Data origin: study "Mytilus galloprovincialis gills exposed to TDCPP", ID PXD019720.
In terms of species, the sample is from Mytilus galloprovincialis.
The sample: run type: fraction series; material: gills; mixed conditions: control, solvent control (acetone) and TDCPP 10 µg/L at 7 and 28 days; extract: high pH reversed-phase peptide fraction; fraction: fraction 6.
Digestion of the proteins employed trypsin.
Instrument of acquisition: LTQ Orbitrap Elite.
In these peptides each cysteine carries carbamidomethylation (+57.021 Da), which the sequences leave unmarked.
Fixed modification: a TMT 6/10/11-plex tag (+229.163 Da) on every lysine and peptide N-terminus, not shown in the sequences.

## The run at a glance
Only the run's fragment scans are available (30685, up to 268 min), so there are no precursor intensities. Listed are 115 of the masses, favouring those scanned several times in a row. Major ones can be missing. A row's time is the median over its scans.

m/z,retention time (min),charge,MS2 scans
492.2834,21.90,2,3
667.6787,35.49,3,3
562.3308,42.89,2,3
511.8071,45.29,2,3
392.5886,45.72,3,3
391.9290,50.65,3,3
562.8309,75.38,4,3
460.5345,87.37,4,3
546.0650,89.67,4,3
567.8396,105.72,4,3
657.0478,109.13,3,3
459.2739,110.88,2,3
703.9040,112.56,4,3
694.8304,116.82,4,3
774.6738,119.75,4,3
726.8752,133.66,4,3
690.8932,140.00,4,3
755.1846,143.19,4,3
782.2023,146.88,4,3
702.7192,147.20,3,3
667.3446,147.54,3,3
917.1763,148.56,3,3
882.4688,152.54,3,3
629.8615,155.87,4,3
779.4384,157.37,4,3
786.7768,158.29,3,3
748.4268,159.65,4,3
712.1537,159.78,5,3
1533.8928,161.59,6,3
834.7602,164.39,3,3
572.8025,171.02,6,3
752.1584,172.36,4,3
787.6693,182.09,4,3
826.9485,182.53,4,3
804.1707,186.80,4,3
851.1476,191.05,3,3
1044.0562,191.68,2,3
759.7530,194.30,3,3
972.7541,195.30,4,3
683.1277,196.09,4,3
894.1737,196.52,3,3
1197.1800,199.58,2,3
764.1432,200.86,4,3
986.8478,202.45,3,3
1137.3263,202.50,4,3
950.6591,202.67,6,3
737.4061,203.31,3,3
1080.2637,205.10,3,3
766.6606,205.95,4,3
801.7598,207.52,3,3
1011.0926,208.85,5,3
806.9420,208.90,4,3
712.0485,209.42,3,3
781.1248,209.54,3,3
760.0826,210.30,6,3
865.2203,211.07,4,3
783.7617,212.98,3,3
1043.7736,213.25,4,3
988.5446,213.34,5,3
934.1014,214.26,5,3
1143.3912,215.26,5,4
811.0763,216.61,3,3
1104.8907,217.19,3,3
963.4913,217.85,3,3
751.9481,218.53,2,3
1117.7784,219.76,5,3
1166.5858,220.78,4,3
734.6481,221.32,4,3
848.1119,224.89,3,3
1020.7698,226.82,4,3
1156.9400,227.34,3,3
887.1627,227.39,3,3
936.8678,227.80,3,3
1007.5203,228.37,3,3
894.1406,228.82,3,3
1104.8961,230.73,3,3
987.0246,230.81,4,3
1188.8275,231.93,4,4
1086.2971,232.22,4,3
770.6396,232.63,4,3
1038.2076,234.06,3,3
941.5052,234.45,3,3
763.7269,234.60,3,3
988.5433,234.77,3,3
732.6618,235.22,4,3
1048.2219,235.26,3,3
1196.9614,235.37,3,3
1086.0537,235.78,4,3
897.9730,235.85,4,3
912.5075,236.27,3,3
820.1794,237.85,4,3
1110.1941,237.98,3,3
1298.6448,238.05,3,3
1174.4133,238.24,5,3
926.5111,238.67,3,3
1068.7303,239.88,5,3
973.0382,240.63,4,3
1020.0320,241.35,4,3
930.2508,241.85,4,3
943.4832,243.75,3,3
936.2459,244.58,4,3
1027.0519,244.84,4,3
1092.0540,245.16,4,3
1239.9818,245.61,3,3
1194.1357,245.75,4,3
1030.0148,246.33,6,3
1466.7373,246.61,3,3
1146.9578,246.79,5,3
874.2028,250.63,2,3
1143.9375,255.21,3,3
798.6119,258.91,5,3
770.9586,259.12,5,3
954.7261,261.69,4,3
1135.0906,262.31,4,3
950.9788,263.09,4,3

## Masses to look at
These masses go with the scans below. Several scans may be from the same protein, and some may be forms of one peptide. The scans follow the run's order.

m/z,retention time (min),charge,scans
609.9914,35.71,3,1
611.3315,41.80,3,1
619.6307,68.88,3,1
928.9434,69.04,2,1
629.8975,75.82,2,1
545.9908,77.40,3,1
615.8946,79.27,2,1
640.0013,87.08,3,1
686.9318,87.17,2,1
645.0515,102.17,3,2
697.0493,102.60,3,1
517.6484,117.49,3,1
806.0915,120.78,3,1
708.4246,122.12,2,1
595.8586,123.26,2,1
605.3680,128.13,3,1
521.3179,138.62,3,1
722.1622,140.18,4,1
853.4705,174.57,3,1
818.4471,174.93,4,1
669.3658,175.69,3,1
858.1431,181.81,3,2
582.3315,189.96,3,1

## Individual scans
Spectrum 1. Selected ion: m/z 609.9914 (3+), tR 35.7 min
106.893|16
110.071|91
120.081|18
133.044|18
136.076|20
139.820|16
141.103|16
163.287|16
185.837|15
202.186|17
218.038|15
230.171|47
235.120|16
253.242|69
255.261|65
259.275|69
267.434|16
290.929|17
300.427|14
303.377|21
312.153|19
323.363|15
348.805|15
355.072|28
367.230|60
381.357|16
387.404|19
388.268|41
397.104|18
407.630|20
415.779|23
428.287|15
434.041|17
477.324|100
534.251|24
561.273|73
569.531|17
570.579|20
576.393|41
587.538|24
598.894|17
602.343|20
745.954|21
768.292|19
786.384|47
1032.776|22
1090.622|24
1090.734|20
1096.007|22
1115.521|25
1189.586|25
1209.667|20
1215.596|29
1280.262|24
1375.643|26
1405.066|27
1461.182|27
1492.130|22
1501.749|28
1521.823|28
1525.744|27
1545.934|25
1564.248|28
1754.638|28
Proposed sequence: DSEPQQSNHVTK, probability 90%
Protein: FERM domain-containing protein (MGAL_10B020586, A0A8B6CA82)
Peak identities: 110.071 (H immonium) | 230.171 (whole tag) | 477.324 (y2+) | 561.273 (b3+) | 576.393 (y3+) | 786.384 (b5+) | 1115.521 (b8+)

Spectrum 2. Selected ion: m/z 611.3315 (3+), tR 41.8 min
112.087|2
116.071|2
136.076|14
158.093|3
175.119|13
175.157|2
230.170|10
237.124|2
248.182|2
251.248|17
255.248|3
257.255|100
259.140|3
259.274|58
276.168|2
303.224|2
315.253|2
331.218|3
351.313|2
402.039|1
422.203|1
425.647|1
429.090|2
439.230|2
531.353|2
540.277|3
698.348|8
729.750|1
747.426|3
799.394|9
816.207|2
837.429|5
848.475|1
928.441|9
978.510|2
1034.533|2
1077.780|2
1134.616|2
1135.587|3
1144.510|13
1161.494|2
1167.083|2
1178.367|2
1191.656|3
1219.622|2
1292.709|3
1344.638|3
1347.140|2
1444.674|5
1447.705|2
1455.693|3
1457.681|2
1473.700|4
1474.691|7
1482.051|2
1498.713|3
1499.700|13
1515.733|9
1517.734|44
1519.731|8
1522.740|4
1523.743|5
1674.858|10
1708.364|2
Proposed sequence: TKSEETGTTYTR, probability 99%
Protein: Short-chain collagen C4-like (MGAL_10B064882, A0A8B6DAM8)
Peak identities: 112.087 (R-NH3 immonium) | 136.076 (Y immonium) | 158.093 (y1-NH3+) | 175.119 (y1+) | 230.170 (whole tag) | 259.140 (y2-NH3+) | 276.168 (y2+) | 303.224 (a1+) | 331.218 (b1+) | 422.203 (y3-NH3+) | 439.230 (y3+) | 540.277 (y4+) | 698.348 (y6+) | 799.394 (y7+) | 928.441 (y8+) | 1144.510 (y10+) | 1191.656 (b7+) | 1292.709 (b8+)

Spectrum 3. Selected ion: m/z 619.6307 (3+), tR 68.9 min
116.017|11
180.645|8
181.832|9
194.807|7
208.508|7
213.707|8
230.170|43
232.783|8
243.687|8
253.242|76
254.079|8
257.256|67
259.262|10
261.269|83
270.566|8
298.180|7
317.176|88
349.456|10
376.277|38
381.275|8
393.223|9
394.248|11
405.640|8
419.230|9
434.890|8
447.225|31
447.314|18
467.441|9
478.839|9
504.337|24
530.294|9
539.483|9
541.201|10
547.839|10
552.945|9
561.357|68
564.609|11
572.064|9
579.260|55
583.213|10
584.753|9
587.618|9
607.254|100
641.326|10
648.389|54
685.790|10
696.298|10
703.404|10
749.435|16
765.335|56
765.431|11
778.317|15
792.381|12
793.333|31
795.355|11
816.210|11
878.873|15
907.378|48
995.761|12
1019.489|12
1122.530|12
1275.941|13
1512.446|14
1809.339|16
Proposed sequence: GCCWNSNTSGGAK, probability 99%
Protein: P-type domain-containing protein (MGAL_10B015220, A0A8B6D9K2)
Peak identities: 230.170 (whole tag) | 376.277 (y1+) | 419.230 (a2+) | 447.225 (b2+) | 447.314 (y2+) | 504.337 (y3+) | 561.357 (y4+) | 579.260 (a3+) | 607.254 (b3+) | 648.389 (y5+) | 749.435 (y6+) | 765.335 (a4+) | 793.333 (b4+) | 907.378 (b5+)

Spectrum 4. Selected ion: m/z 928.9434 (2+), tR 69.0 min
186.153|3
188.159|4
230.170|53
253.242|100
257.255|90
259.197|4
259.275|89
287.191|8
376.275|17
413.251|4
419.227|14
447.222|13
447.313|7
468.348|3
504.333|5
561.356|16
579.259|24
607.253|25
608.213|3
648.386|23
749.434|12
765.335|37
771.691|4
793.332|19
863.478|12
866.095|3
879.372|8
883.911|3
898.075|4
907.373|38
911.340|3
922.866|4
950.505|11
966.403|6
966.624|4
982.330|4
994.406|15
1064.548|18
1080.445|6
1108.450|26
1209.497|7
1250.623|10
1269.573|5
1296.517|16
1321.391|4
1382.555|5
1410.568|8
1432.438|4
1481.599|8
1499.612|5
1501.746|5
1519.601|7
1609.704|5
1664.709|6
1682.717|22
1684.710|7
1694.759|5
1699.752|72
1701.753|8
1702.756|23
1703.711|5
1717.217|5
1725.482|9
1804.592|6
The same neutral mass as scan 3, in a different charge state and at about the same time. The peaks in common include that scan's b4+, b5+, y1+, y2+, y3+, y4+, y5+ and y6+.
Proposed sequence: GCCWNSNTSGGAK, probability 99%
Protein: P-type domain-containing protein (MGAL_10B015220, A0A8B6D9K2)
Peak identities: 230.170 (whole tag) | 259.197 (a1+) | 287.191 (b1+) | 376.275 (y1+) | 419.227 (a2+) | 447.222 (b2+) | 447.313 (y2+) | 504.333 (y3+) | 561.356 (y4+) | 579.259 (a3+) | 607.253 (b3+) | 648.386 (y5+) | 749.434 (y6+) | 765.335 (a4+) | 793.332 (b4+) | 863.478 (y7+) | 907.373 (b5+) | 950.505 (y8+) | 994.406 (b6+) | 1064.548 (y9+) | 1108.450 (b7+) | 1209.497 (b8+) | 1250.623 (y10+) | 1296.517 (b9+) | 1410.568 (b11+) | 1481.599 (b12+)

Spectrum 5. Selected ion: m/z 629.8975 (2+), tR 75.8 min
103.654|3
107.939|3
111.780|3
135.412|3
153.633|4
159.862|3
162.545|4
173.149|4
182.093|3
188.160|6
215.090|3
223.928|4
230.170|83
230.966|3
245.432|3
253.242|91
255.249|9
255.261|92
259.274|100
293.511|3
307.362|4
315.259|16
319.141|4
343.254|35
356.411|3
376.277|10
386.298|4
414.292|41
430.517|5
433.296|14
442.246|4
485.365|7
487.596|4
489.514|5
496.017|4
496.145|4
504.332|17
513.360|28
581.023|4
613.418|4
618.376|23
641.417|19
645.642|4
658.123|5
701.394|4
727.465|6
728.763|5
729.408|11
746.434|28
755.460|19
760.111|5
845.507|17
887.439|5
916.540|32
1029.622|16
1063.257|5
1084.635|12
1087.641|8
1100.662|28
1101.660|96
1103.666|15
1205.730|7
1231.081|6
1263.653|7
Proposed sequence: LAVQNAGK, probability 99%
Protein: Transglutaminase 1 (MGAL_10B082882, A0A8B6EMR0)
Peak identities: 230.170 (whole tag) | 315.259 (a1+) | 343.254 (b1+) | 376.277 (y1+) | 386.298 (a2+) | 414.292 (b2+) | 433.296 (y2+) | 485.365 (a3+) | 504.332 (y3+) | 513.360 (b3+) | 618.376 (y4+) | 641.417 (b4+) | 727.465 (a5+) | 729.408 (y5-NH3+) | 746.434 (y5+) | 755.460 (b5+) | 845.507 (y6+) | 916.540 (y7+)

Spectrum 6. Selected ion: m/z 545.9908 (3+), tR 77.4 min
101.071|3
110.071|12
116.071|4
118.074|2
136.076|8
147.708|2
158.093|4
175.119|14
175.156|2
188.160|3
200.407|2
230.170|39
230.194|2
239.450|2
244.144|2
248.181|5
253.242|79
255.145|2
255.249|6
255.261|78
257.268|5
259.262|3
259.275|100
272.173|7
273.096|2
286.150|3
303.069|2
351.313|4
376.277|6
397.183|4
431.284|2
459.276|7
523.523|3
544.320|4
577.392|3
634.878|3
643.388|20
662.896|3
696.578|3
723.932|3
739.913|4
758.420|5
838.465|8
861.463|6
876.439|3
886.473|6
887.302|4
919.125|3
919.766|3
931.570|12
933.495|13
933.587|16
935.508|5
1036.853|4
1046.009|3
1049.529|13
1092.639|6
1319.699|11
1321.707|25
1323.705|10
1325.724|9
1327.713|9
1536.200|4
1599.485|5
Proposed sequence: KYQDVLQQR, probability 90%
Protein: Coiled-coil domain-containing protein 177-like (MGAL_10B049131, A0A8B6GLE7)
Peak identities: 101.071 (Q immonium) | 136.076 (Y immonium) | 158.093 (y1-NH3+) | 175.119 (y1+) | 230.170 (whole tag) | 286.150 (y2-NH3+) | 544.320 (y4+) | 643.388 (y5+) | 758.420 (y6+) | 886.473 (y7+) | 1049.529 (y8+) | 1092.639 (b5+)

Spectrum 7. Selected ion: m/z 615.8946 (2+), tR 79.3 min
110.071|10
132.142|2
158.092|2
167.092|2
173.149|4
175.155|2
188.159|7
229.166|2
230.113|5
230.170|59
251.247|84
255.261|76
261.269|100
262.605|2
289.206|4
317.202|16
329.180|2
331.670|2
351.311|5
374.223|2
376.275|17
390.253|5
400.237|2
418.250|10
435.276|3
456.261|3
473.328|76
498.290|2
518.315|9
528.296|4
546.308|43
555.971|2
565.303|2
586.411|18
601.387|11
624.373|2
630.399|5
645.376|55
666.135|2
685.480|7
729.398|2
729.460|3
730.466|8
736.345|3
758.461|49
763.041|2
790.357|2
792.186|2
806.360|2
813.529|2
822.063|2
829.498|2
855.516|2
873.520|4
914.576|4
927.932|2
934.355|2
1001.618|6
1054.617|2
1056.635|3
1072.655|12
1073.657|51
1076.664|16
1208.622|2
Proposed sequence: TTNVIPK, probability 30%
Peak identities: 230.170 (whole tag) | 376.275 (y1+) | 473.328 (y2+) | 518.315 (a3+) | 528.296 (b3-H2O+) | 546.308 (b3+) | 586.411 (y3+) | 645.376 (b4+) | 685.480 (y4+) | 730.466 (a5+) | 758.461 (b5+) | 855.516 (b6+)

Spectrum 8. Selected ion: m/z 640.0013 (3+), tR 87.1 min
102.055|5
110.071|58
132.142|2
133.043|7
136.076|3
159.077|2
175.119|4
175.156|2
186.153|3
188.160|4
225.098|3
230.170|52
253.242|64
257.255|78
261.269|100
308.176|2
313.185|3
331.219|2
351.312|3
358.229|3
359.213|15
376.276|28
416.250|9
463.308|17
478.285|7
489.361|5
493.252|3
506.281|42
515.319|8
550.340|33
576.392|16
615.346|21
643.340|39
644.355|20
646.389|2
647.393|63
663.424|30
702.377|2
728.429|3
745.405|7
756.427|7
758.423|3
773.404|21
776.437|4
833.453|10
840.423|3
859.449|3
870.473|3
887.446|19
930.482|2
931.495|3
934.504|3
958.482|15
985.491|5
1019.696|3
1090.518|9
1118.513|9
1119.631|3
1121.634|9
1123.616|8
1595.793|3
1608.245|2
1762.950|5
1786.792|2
Proposed sequence: WVEENACHSSIK, probability 99%
Protein: Interleukin enhancer-binding factor 2 (MGAL_10B013438, A0A8B6HEK0)
Peak identities: 102.055 (E immonium) | 110.071 (H immonium) | 133.043 (C(cam) immonium) | 230.170 (whole tag) | 376.276 (y1+) | 416.250 (b1+) | 489.361 (y2+) | 515.319 (b2+) | 576.392 (y3+) | 644.355 (b3+) | 663.424 (y4+) | 745.405 (a4+) | 773.404 (b4+) | 859.449 (a5+) | 887.446 (b5+) | 958.482 (b6+) | 1090.518 (a7+) | 1118.513 (b7+)
Probably co-isolated: EFHLNDTGEPSSK, charge 3, m/z 640.33; its peaks: 463.308 (y2+) | 506.281 (b2+) | 550.340 (y3+) | 643.340 (b3+) | 647.393 (y4+) | 756.427 (b4+) | 776.437 (y5+) | 833.453 (y6+) | 870.473 (b5+) | 934.504 (y7+) | 985.491 (b6+)

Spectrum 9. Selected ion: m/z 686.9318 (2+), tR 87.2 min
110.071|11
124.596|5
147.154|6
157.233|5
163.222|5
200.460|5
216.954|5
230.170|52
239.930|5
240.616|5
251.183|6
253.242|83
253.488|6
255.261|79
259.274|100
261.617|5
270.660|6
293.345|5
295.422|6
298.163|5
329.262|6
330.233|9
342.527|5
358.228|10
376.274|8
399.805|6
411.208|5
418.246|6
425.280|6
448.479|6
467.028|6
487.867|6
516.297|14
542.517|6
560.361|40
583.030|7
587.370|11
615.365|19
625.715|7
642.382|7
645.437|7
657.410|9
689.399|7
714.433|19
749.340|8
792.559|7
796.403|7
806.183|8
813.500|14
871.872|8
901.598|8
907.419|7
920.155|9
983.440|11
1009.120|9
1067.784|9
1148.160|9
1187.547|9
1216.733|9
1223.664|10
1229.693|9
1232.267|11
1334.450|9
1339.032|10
Proposed sequence: QASVVVPSK, probability 98%
Protein: Ras homolog gene family, member A (MGAL_10B017499, A0A8B6D9P2)
Peak identities: 230.170 (whole tag) | 330.233 (a1+) | 358.228 (b1+) | 376.274 (y1+) | 516.297 (b3+) | 560.361 (y3+) | 587.370 (a4+) | 615.365 (b4+) | 714.433 (b5+) | 813.500 (b6+)

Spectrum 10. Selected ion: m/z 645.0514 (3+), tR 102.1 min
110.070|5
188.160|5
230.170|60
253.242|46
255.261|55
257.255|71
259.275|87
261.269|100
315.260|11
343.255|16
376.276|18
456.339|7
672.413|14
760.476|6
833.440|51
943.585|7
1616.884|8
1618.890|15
Proposed sequence: LITDAKPMNDK, probability 99%
Protein: Cellular retinoic acid-binding protein 2 (MGAL_10B058514, A0A8B6GYX2)
Peak identities: 230.170 (whole tag) | 315.260 (a1+) | 343.255 (b1+) | 376.276 (y1+) | 456.339 (b2+) | 672.413 (b4+) | 833.440 (y5+)

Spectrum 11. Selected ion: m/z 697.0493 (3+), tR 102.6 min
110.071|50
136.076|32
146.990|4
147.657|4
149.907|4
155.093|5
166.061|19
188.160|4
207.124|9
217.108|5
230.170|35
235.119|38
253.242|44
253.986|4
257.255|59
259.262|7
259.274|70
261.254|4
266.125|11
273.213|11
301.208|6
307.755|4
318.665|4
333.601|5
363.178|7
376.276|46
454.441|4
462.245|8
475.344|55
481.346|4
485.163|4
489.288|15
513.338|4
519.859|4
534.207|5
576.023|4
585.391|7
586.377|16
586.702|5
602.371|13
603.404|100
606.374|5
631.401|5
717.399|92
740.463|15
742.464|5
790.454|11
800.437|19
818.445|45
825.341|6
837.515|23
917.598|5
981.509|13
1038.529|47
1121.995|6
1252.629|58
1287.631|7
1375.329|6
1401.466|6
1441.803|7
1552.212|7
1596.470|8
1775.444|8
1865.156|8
Proposed sequence: ASTLDTYGVDPHQVK, probability 99%
Protein: FERM domain-containing protein (MGAL_10B020586, A0A8B6CA82)
Peak identities: 110.071 (H immonium) | 136.076 (Y immonium) | 207.124 (PH-CO internal) | 230.170 (whole tag) | 235.119 (PH internal) | 266.125 (HQ internal) | 273.213 (a1+) | 301.208 (b1+) | 363.178 (PHQ internal) | 376.276 (y1+) | 462.245 (PHQV internal) | 475.344 (y2+) | 489.288 (b3+) | 585.391 (y3-H2O+) | 586.377 (y3-NH3+) | 602.371 (b4+) | 603.404 (y3+) | 717.399 (b5+) | 740.463 (y4+) | 790.454 (a6+) | 800.437 (b6-H2O+) | 818.445 (b6+) | 837.515 (y5+) | 981.509 (b7+) | 1038.529 (b8+) | 1252.629 (b10+)

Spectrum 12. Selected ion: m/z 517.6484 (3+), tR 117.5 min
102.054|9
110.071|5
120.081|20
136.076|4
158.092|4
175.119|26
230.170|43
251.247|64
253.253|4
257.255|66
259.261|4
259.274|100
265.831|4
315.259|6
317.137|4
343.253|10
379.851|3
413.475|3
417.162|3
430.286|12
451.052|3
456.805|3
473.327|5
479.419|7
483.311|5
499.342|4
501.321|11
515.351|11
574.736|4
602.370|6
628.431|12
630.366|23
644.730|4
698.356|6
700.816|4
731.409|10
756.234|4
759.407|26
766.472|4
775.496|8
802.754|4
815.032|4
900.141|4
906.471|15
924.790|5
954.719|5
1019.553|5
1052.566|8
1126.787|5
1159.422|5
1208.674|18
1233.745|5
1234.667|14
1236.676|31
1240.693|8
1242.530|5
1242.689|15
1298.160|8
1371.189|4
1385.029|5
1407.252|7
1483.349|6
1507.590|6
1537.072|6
Proposed sequence: LSAEEFLKR, probability 99%
Protein: Actin-related protein 2/3 complex subunit 4 (MGAL_10B047496, A0A8B6DGJ7)
Peak identities: 102.054 (E immonium) | 120.081 (F immonium) | 158.092 (y1-NH3+) | 175.119 (y1+) | 230.170 (whole tag) | 315.259 (a1+) | 343.253 (b1+) | 417.162 (SAEE internal) | 430.286 (b2+) | 473.327 (a3+) | 483.311 (b3-H2O+) | 501.321 (b3+) | 515.351 (y2-NH3+) | 602.370 (a4+) | 628.431 (y3-NH3+) | 630.366 (b4+) | 731.409 (a5+) | 759.407 (b5+) | 775.496 (y4-NH3+) | 906.471 (b6+) | 1019.553 (b7+) | 1208.674 (y8+)

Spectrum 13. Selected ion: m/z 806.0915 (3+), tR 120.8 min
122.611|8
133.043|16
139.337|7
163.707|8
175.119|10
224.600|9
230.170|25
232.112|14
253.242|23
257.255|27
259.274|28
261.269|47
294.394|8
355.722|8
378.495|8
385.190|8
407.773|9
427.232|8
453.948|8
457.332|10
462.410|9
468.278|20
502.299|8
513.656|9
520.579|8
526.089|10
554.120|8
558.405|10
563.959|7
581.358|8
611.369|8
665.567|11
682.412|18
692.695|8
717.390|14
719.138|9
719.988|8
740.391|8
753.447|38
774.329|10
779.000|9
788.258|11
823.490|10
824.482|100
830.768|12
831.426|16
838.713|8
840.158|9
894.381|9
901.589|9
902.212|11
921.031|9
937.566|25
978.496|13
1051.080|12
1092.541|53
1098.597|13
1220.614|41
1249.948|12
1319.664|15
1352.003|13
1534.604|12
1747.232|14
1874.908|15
Proposed sequence: HTLTAAICVQNFNSQVVER, probability 99%
Protein: Actin-related protein 2/3 complex subunit 4 (MGAL_10B047496, A0A8B6DGJ7)
Peak identities: 133.043 (C(cam) immonium) | 175.119 (y1+) | 230.170 (whole tag) | 468.278 (b2+) | 502.299 (y4+) | 581.358 (b3+) | 682.412 (b4+) | 717.390 (y6+) | 753.447 (b5+) | 824.482 (b6+) | 831.426 (y7+) | 937.566 (b7+) | 978.496 (y8+) | 1092.541 (y9+) | 1220.614 (y10+) | 1319.664 (y11+)

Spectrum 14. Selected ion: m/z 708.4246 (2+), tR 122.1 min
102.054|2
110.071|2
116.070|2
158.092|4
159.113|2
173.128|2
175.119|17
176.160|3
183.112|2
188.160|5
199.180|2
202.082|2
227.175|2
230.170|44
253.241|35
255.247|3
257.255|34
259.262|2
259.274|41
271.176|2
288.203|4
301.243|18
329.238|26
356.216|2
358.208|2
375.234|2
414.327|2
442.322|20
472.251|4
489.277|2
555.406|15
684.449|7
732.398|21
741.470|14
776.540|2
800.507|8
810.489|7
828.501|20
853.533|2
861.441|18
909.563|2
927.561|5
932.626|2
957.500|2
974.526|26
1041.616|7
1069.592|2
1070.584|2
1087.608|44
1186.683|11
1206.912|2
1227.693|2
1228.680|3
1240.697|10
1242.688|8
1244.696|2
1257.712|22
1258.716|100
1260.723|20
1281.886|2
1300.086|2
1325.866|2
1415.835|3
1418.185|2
Proposed sequence: VLIEGSVNSLR, probability 99%
Protein: Actin-related protein 2/3 complex subunit 4 (MGAL_10B047496, A0A8B6DGJ7)
Peak identities: 102.054 (E immonium) | 158.092 (y1-NH3+) | 175.119 (y1+) | 199.180 (LI-CO internal) | 202.082 (NS internal) | 227.175 (LI internal) | 230.170 (whole tag) | 271.176 (y2-NH3+) | 288.203 (y2+) | 301.243 (a1+) | 329.238 (b1+) | 356.216 (LIE internal) | 358.208 (y3-NH3+) | 375.234 (y3+) | 414.327 (a2+) | 442.322 (b2+) | 472.251 (y4-NH3+) | 489.277 (y4+) | 555.406 (b3+) | 684.449 (b4+) | 732.398 (y7+) | 741.470 (b5+) | 800.507 (a6+) | 810.489 (b6-H2O+) | 828.501 (b6+) | 861.441 (y8+) | 909.563 (b7-H2O+) | 957.500 (y9-NH3+) | 974.526 (y9+) | 1041.616 (b8+) | 1069.592 (y10-H2O+) | 1070.584 (y10-NH3+) | 1087.608 (y10+) | 1415.835 (precursor+)

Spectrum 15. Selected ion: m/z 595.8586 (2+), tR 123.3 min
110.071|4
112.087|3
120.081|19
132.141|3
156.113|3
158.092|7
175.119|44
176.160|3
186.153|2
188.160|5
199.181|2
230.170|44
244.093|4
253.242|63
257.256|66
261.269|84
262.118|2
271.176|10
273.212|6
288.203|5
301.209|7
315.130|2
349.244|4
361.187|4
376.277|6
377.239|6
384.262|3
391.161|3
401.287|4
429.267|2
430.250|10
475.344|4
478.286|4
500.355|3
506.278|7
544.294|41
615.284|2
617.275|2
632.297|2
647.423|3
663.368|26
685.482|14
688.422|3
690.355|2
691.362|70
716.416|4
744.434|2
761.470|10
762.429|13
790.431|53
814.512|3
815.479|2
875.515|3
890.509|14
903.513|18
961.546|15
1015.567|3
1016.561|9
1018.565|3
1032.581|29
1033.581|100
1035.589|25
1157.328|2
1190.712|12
Proposed sequence: AENFVILR, probability 99%
Protein: Actin-related protein 2/3 complex subunit 4 (MGAL_10B047496, A0A8B6DGJ7)
Peak identities: 112.087 (R-NH3 immonium) | 120.081 (F immonium) | 158.092 (y1-NH3+) | 175.119 (y1+) | 230.170 (whole tag) | 271.176 (y2-NH3+) | 273.212 (a1+) | 288.203 (y2+) | 301.209 (b1+) | 361.187 (NFV internal) | 384.262 (y3-NH3+) | 391.161 (ENF internal) | 401.287 (y3+) | 430.250 (b2+) | 500.355 (y4+) | 544.294 (b3+) | 647.423 (y5+) | 663.368 (a4+) | 691.362 (b4+) | 744.434 (y6-NH3+) | 761.470 (y6+) | 790.431 (b5+) | 875.515 (a6+) | 890.509 (y7+) | 903.513 (b6+) | 1190.712 (precursor+)

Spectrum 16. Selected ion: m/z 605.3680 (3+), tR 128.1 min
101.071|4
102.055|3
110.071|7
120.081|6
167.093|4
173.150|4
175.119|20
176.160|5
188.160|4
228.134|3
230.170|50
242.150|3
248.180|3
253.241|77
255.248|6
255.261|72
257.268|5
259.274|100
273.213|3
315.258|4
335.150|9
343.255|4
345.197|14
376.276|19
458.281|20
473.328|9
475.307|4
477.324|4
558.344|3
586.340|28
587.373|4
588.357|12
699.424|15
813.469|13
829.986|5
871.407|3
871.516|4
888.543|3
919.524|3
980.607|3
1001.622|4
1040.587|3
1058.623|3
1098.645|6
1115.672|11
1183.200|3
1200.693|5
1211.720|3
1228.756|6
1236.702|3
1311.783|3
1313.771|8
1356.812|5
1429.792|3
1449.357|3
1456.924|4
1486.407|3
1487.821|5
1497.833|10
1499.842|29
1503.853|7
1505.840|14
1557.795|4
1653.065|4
Proposed sequence: DIQINLNKLER, probability 99%
Protein: Coiled-coil domain-containing protein 177-like (MGAL_10B049131, A0A8B6GLE7)
Peak identities: 101.071 (Q immonium) | 102.055 (E immonium) | 175.119 (y1+) | 230.170 (whole tag) | 345.197 (b1+) | 458.281 (b2+) | 558.344 (y7++) | 586.340 (b3+) | 699.424 (b4+) | 813.469 (b5+) | 871.516 (y5-NH3+) | 888.543 (y5+) | 1001.622 (y6+) | 1040.587 (b7+) | 1098.645 (y7-NH3+) | 1115.672 (y7+) | 1211.720 (y8-NH3+) | 1228.756 (y8+) | 1356.812 (y9+)

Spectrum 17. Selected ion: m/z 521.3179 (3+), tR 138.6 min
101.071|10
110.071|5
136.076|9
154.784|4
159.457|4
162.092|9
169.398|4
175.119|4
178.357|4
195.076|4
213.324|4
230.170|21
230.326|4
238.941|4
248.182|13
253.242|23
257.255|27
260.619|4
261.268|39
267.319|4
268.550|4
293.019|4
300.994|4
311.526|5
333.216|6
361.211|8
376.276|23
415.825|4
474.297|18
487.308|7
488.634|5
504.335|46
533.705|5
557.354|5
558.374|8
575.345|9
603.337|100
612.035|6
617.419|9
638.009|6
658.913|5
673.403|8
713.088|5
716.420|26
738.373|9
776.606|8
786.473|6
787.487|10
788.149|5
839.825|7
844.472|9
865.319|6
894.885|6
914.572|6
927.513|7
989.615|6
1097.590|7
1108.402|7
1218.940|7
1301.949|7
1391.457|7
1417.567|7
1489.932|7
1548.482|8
Proposed sequence: MLELQTIQK, probability 99%
Protein: Arachidonate 5-lipoxygenase (MGAL_10B062342, A0A8B6CA31)
Peak identities: 101.071 (Q immonium) | 230.170 (whole tag) | 333.216 (a1+) | 361.211 (b1+) | 376.276 (y1+) | 474.297 (b2+) | 487.308 (y2-NH3+) | 504.335 (y2+) | 575.345 (a3+) | 603.337 (b3+) | 617.419 (y3+) | 716.420 (b4+) | 844.472 (b5+) | 927.513 (b6-H2O+)

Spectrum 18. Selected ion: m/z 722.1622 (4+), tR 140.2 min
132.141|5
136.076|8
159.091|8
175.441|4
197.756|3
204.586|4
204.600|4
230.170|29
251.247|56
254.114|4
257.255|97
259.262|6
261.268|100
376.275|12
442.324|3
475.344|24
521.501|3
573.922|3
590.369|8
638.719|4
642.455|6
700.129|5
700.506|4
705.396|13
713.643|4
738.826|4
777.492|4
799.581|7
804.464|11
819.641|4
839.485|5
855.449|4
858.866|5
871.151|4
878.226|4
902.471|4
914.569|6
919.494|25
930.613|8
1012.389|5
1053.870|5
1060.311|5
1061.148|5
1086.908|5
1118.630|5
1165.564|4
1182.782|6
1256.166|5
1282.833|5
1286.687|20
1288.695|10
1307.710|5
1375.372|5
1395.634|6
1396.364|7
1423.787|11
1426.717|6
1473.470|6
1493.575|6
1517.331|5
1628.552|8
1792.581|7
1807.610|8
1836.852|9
Proposed sequence: KLVMASGYDWKDVDDVK, probability 99%
Protein: Arachidonate 5-lipoxygenase (MGAL_10B062342, A0A8B6CA31)
Peak identities: 136.076 (Y immonium) | 159.091 (W immonium) | 230.170 (whole tag) | 376.275 (y1+) | 475.344 (y2+) | 590.369 (y3+) | 700.506 (b2+) | 705.396 (y4+) | 799.581 (b3+) | 804.464 (y5+) | 902.471 (y6-NH3+) | 919.494 (y6+) | 930.613 (b4+) | 1423.787 (b9+)

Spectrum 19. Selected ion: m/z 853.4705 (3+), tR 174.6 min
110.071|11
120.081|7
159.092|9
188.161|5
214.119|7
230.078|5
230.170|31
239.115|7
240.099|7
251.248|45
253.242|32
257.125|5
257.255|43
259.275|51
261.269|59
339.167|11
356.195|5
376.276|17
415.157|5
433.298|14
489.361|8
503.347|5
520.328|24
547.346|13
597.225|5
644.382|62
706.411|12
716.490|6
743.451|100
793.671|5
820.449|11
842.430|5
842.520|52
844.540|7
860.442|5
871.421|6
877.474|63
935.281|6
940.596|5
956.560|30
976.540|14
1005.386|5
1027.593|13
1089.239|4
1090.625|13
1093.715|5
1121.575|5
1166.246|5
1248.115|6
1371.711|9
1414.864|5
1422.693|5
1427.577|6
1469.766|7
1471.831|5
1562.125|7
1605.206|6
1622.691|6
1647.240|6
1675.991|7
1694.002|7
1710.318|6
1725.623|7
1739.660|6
Proposed sequence: AITEVVNANDGGVLVGNWSGK, probability 99%
Protein: Transglutaminase 1 (MGAL_10B082882, A0A8B6EMR0)
Peak identities: 159.092 (W immonium) | 214.119 (VN internal) | 230.078 (ND internal) | 230.170 (whole tag) | 376.276 (y1+) | 415.157 (NAND internal) | 433.298 (y2+) | 520.328 (y3+) | 644.382 (b4+) | 706.411 (y4+) | 743.451 (b5+) | 820.449 (y5+) | 842.520 (b6+) | 860.442 (y6-NH3+) | 877.474 (y6+) | 956.560 (b7+) | 976.540 (y7+) | 1027.593 (b8+) | 1469.766 (b13+)

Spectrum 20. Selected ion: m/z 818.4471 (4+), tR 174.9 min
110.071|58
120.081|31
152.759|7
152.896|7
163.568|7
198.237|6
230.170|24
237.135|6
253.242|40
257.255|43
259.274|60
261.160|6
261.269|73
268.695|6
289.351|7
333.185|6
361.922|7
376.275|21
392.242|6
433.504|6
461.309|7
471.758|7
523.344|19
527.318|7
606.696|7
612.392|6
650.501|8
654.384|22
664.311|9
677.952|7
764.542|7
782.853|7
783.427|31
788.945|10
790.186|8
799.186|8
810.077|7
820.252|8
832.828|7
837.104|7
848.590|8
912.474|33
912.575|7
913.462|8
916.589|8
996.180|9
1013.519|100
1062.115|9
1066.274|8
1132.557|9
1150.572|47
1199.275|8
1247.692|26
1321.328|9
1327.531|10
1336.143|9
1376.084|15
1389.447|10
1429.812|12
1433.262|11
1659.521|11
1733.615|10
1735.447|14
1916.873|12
Proposed sequence: KPVEGYDISFLVTNVHTEEMFK, probability 90%
Protein: Actin-related protein 2/3 complex subunit 4 (MGAL_10B047496, A0A8B6DGJ7)
Peak identities: 110.071 (H immonium) | 120.081 (F immonium) | 230.170 (whole tag) | 237.135 (VH internal) | 261.160 (FL internal) | 376.275 (y1+) | 523.344 (y2+) | 654.384 (y3+) | 783.427 (y4+) | 788.945 (b10-H2O++) | 912.474 (y5+) | 1013.519 (y6+) | 1132.557 (y7-H2O+) | 1150.572 (y7+) | 1247.692 (b7+) | 1429.812 (b9-H2O+)

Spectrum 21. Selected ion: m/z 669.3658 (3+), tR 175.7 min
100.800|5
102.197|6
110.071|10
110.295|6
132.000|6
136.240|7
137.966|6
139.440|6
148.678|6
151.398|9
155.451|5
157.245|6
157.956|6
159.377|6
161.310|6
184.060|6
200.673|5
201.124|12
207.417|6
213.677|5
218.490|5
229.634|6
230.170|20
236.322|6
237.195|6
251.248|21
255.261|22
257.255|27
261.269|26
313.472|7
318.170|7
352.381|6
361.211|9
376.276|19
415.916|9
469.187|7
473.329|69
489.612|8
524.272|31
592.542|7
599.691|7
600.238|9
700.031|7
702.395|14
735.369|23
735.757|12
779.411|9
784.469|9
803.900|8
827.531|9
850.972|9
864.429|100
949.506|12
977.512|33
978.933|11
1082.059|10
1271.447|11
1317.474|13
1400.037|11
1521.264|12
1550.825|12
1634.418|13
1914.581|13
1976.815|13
Proposed sequence: MYPWGIVEVDNPK, probability 99%
Protein: Septin (MGAL_10B031471, A0A8B6ET38)
Peak identities: 230.170 (whole tag) | 361.211 (b1+) | 376.276 (y1+) | 473.329 (y2+) | 524.272 (b2+) | 702.395 (y4+) | 864.429 (b5+) | 977.512 (b6+)

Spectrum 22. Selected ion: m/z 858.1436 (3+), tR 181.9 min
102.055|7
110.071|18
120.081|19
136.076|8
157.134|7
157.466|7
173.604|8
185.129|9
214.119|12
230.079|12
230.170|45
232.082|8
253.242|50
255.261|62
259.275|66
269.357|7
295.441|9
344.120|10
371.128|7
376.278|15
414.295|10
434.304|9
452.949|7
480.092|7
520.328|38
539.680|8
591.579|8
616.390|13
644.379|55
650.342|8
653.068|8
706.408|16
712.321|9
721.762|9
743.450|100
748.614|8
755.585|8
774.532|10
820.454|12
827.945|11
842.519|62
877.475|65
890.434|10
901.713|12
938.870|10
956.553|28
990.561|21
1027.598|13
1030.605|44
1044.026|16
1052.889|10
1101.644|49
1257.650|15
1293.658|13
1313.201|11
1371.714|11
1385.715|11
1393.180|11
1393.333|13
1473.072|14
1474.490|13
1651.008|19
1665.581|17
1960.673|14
Proposed sequence: AITEVVNANDGGVLIGNWSGK, probability 99%
Protein: a variant or close relative of Transglutaminase 1 (MGAL_10B082882, A0A8B6EMR0)
Peak identities: 102.055 (E immonium) | 214.119 (GGV internal) | 230.079 (DGG internal) | 230.170 (whole tag) | 344.120 (NDGG internal) | 376.278 (y1+) | 414.295 (b2+) | 520.328 (y3+) | 616.390 (a4+) | 644.379 (b4+) | 706.408 (y4+) | 743.450 (b5+) | 820.454 (y5+) | 842.519 (b6+) | 877.475 (y6+) | 956.553 (b7+) | 990.561 (y7+) | 1027.598 (b8+)

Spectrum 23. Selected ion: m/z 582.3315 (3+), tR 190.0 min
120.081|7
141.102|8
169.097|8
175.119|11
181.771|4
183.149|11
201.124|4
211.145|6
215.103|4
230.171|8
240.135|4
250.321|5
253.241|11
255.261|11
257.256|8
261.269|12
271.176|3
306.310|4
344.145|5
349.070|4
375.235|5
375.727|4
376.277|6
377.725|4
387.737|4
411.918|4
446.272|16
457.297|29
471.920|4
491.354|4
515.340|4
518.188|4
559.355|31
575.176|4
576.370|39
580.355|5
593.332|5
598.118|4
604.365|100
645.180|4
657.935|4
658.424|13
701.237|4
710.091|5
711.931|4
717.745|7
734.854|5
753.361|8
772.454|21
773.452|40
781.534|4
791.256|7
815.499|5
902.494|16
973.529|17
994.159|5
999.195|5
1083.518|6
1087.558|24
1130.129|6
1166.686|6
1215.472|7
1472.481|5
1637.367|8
Proposed sequence: LGGFPAAEDVIASIR, probability 99%
Protein: Selenoprotein W-related protein (MGAL_10B004059, A0A8B6EGA8)
Peak identities: 120.081 (F immonium) | 141.102 (PA-CO internal) | 169.097 (PA internal) | 175.119 (y1+) | 201.124 (SI internal) | 215.103 (DV internal) | 230.171 (whole tag) | 240.135 (PAA internal) | 271.176 (y2-NH3+) | 344.145 (EDV internal) | 375.235 (y3+) | 446.272 (y4+) | 457.297 (b3+) | 559.355 (y5+) | 576.370 (a4+) | 604.365 (b4+) | 658.424 (y6+) | 772.454 (b6+) | 773.452 (y7+) | 902.494 (y8+) | 973.529 (y9+) | 1087.558 (b9+)

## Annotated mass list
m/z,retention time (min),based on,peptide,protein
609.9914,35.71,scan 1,DSEPQQSNHVTK,FERM domain-containing protein (A0A8B6CA82)
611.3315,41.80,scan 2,TKSEETGTTYTR,Short-chain collagen C4-like (A0A8B6DAM8)
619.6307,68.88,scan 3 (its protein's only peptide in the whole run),GCCWNSNTSGGAK,P-type domain-containing protein (A0A8B6D9K2) (rests on one peptide)
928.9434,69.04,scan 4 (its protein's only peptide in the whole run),GCCWNSNTSGGAK,P-type domain-containing protein (A0A8B6D9K2) (rests on one peptide)
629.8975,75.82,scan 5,LAVQNAGK,Transglutaminase 1 (A0A8B6EMR0)
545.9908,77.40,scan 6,KYQDVLQQR,Coiled-coil domain-containing protein 177-like (A0A8B6GLE7)
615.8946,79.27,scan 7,TTNVIPK (only a guess),-
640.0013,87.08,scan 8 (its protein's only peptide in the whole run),WVEENACHSSIK,Interleukin enhancer-binding factor 2 (A0A8B6HEK0) (rests on one peptide)
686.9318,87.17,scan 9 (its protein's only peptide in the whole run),QASVVVPSK,"Ras homolog gene family, member A (A0A8B6D9P2) (rests on one peptide)"
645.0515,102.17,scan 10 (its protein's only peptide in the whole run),LITDAKPMNDK,Cellular retinoic acid-binding protein 2 (A0A8B6GYX2) (rests on one peptide)
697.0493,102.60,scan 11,ASTLDTYGVDPHQVK,FERM domain-containing protein (A0A8B6CA82)
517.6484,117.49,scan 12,LSAEEFLKR,Actin-related protein 2/3 complex subunit 4 (A0A8B6DGJ7)
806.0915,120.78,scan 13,HTLTAAICVQNFNSQVVER,Actin-related protein 2/3 complex subunit 4 (A0A8B6DGJ7)
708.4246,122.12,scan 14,VLIEGSVNSLR,Actin-related protein 2/3 complex subunit 4 (A0A8B6DGJ7)
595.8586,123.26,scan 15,AENFVILR,Actin-related protein 2/3 complex subunit 4 (A0A8B6DGJ7)
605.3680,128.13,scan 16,DIQINLNKLER,Coiled-coil domain-containing protein 177-like (A0A8B6GLE7)
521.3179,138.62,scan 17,MLELQTIQK,Arachidonate 5-lipoxygenase (A0A8B6CA31)
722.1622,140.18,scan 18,KLVMASGYDWKDVDDVK,Arachidonate 5-lipoxygenase (A0A8B6CA31)
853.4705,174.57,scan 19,AITEVVNANDGGVLVGNWSGK,Transglutaminase 1 (A0A8B6EMR0)
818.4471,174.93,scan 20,KPVEGYDISFLVTNVHTEEMFK,Actin-related protein 2/3 complex subunit 4 (A0A8B6DGJ7)
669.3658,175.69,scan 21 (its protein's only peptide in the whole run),MYPWGIVEVDNPK,Septin (A0A8B6ET38) (rests on one peptide)
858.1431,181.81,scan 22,AITEVVNANDGGVLIGNWSGK,a variant or close relative of Transglutaminase 1 (A0A8B6EMR0)
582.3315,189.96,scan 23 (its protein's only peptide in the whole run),LGGFPAAEDVIASIR,Selenoprotein W-related protein (A0A8B6EGA8) (rests on one peptide)

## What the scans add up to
- Scans 1 and 11: 2 peptides of FERM domain-containing protein (MGAL_10B020586, A0A8B6CA82). These scans cover residues 197-211 and 527-538 of its 650 residues.
- Scans 5, 19 and 22: 3 peptides of Transglutaminase 1 (MGAL_10B082882, A0A8B6EMR0) or of its close relatives.
- Scans 6 and 16: 2 peptides of Coiled-coil domain-containing protein 177-like (MGAL_10B049131, A0A8B6GLE7). These scans cover residues 467-486 of its 644 residues.
- Scans 12, 13, 14, 15 and 20: 5 peptides of Actin-related protein 2/3 complex subunit 4 (MGAL_10B047496, A0A8B6DGJ7). These scans cover residues 19-37, 66-76, 103-110, 112-133 and 164-172 of its 173 residues.
- Scans 17 and 18: 2 peptides of Arachidonate 5-lipoxygenase (MGAL_10B062342, A0A8B6CA31). These scans cover residues 131-139 and 184-200 of its 355 residues.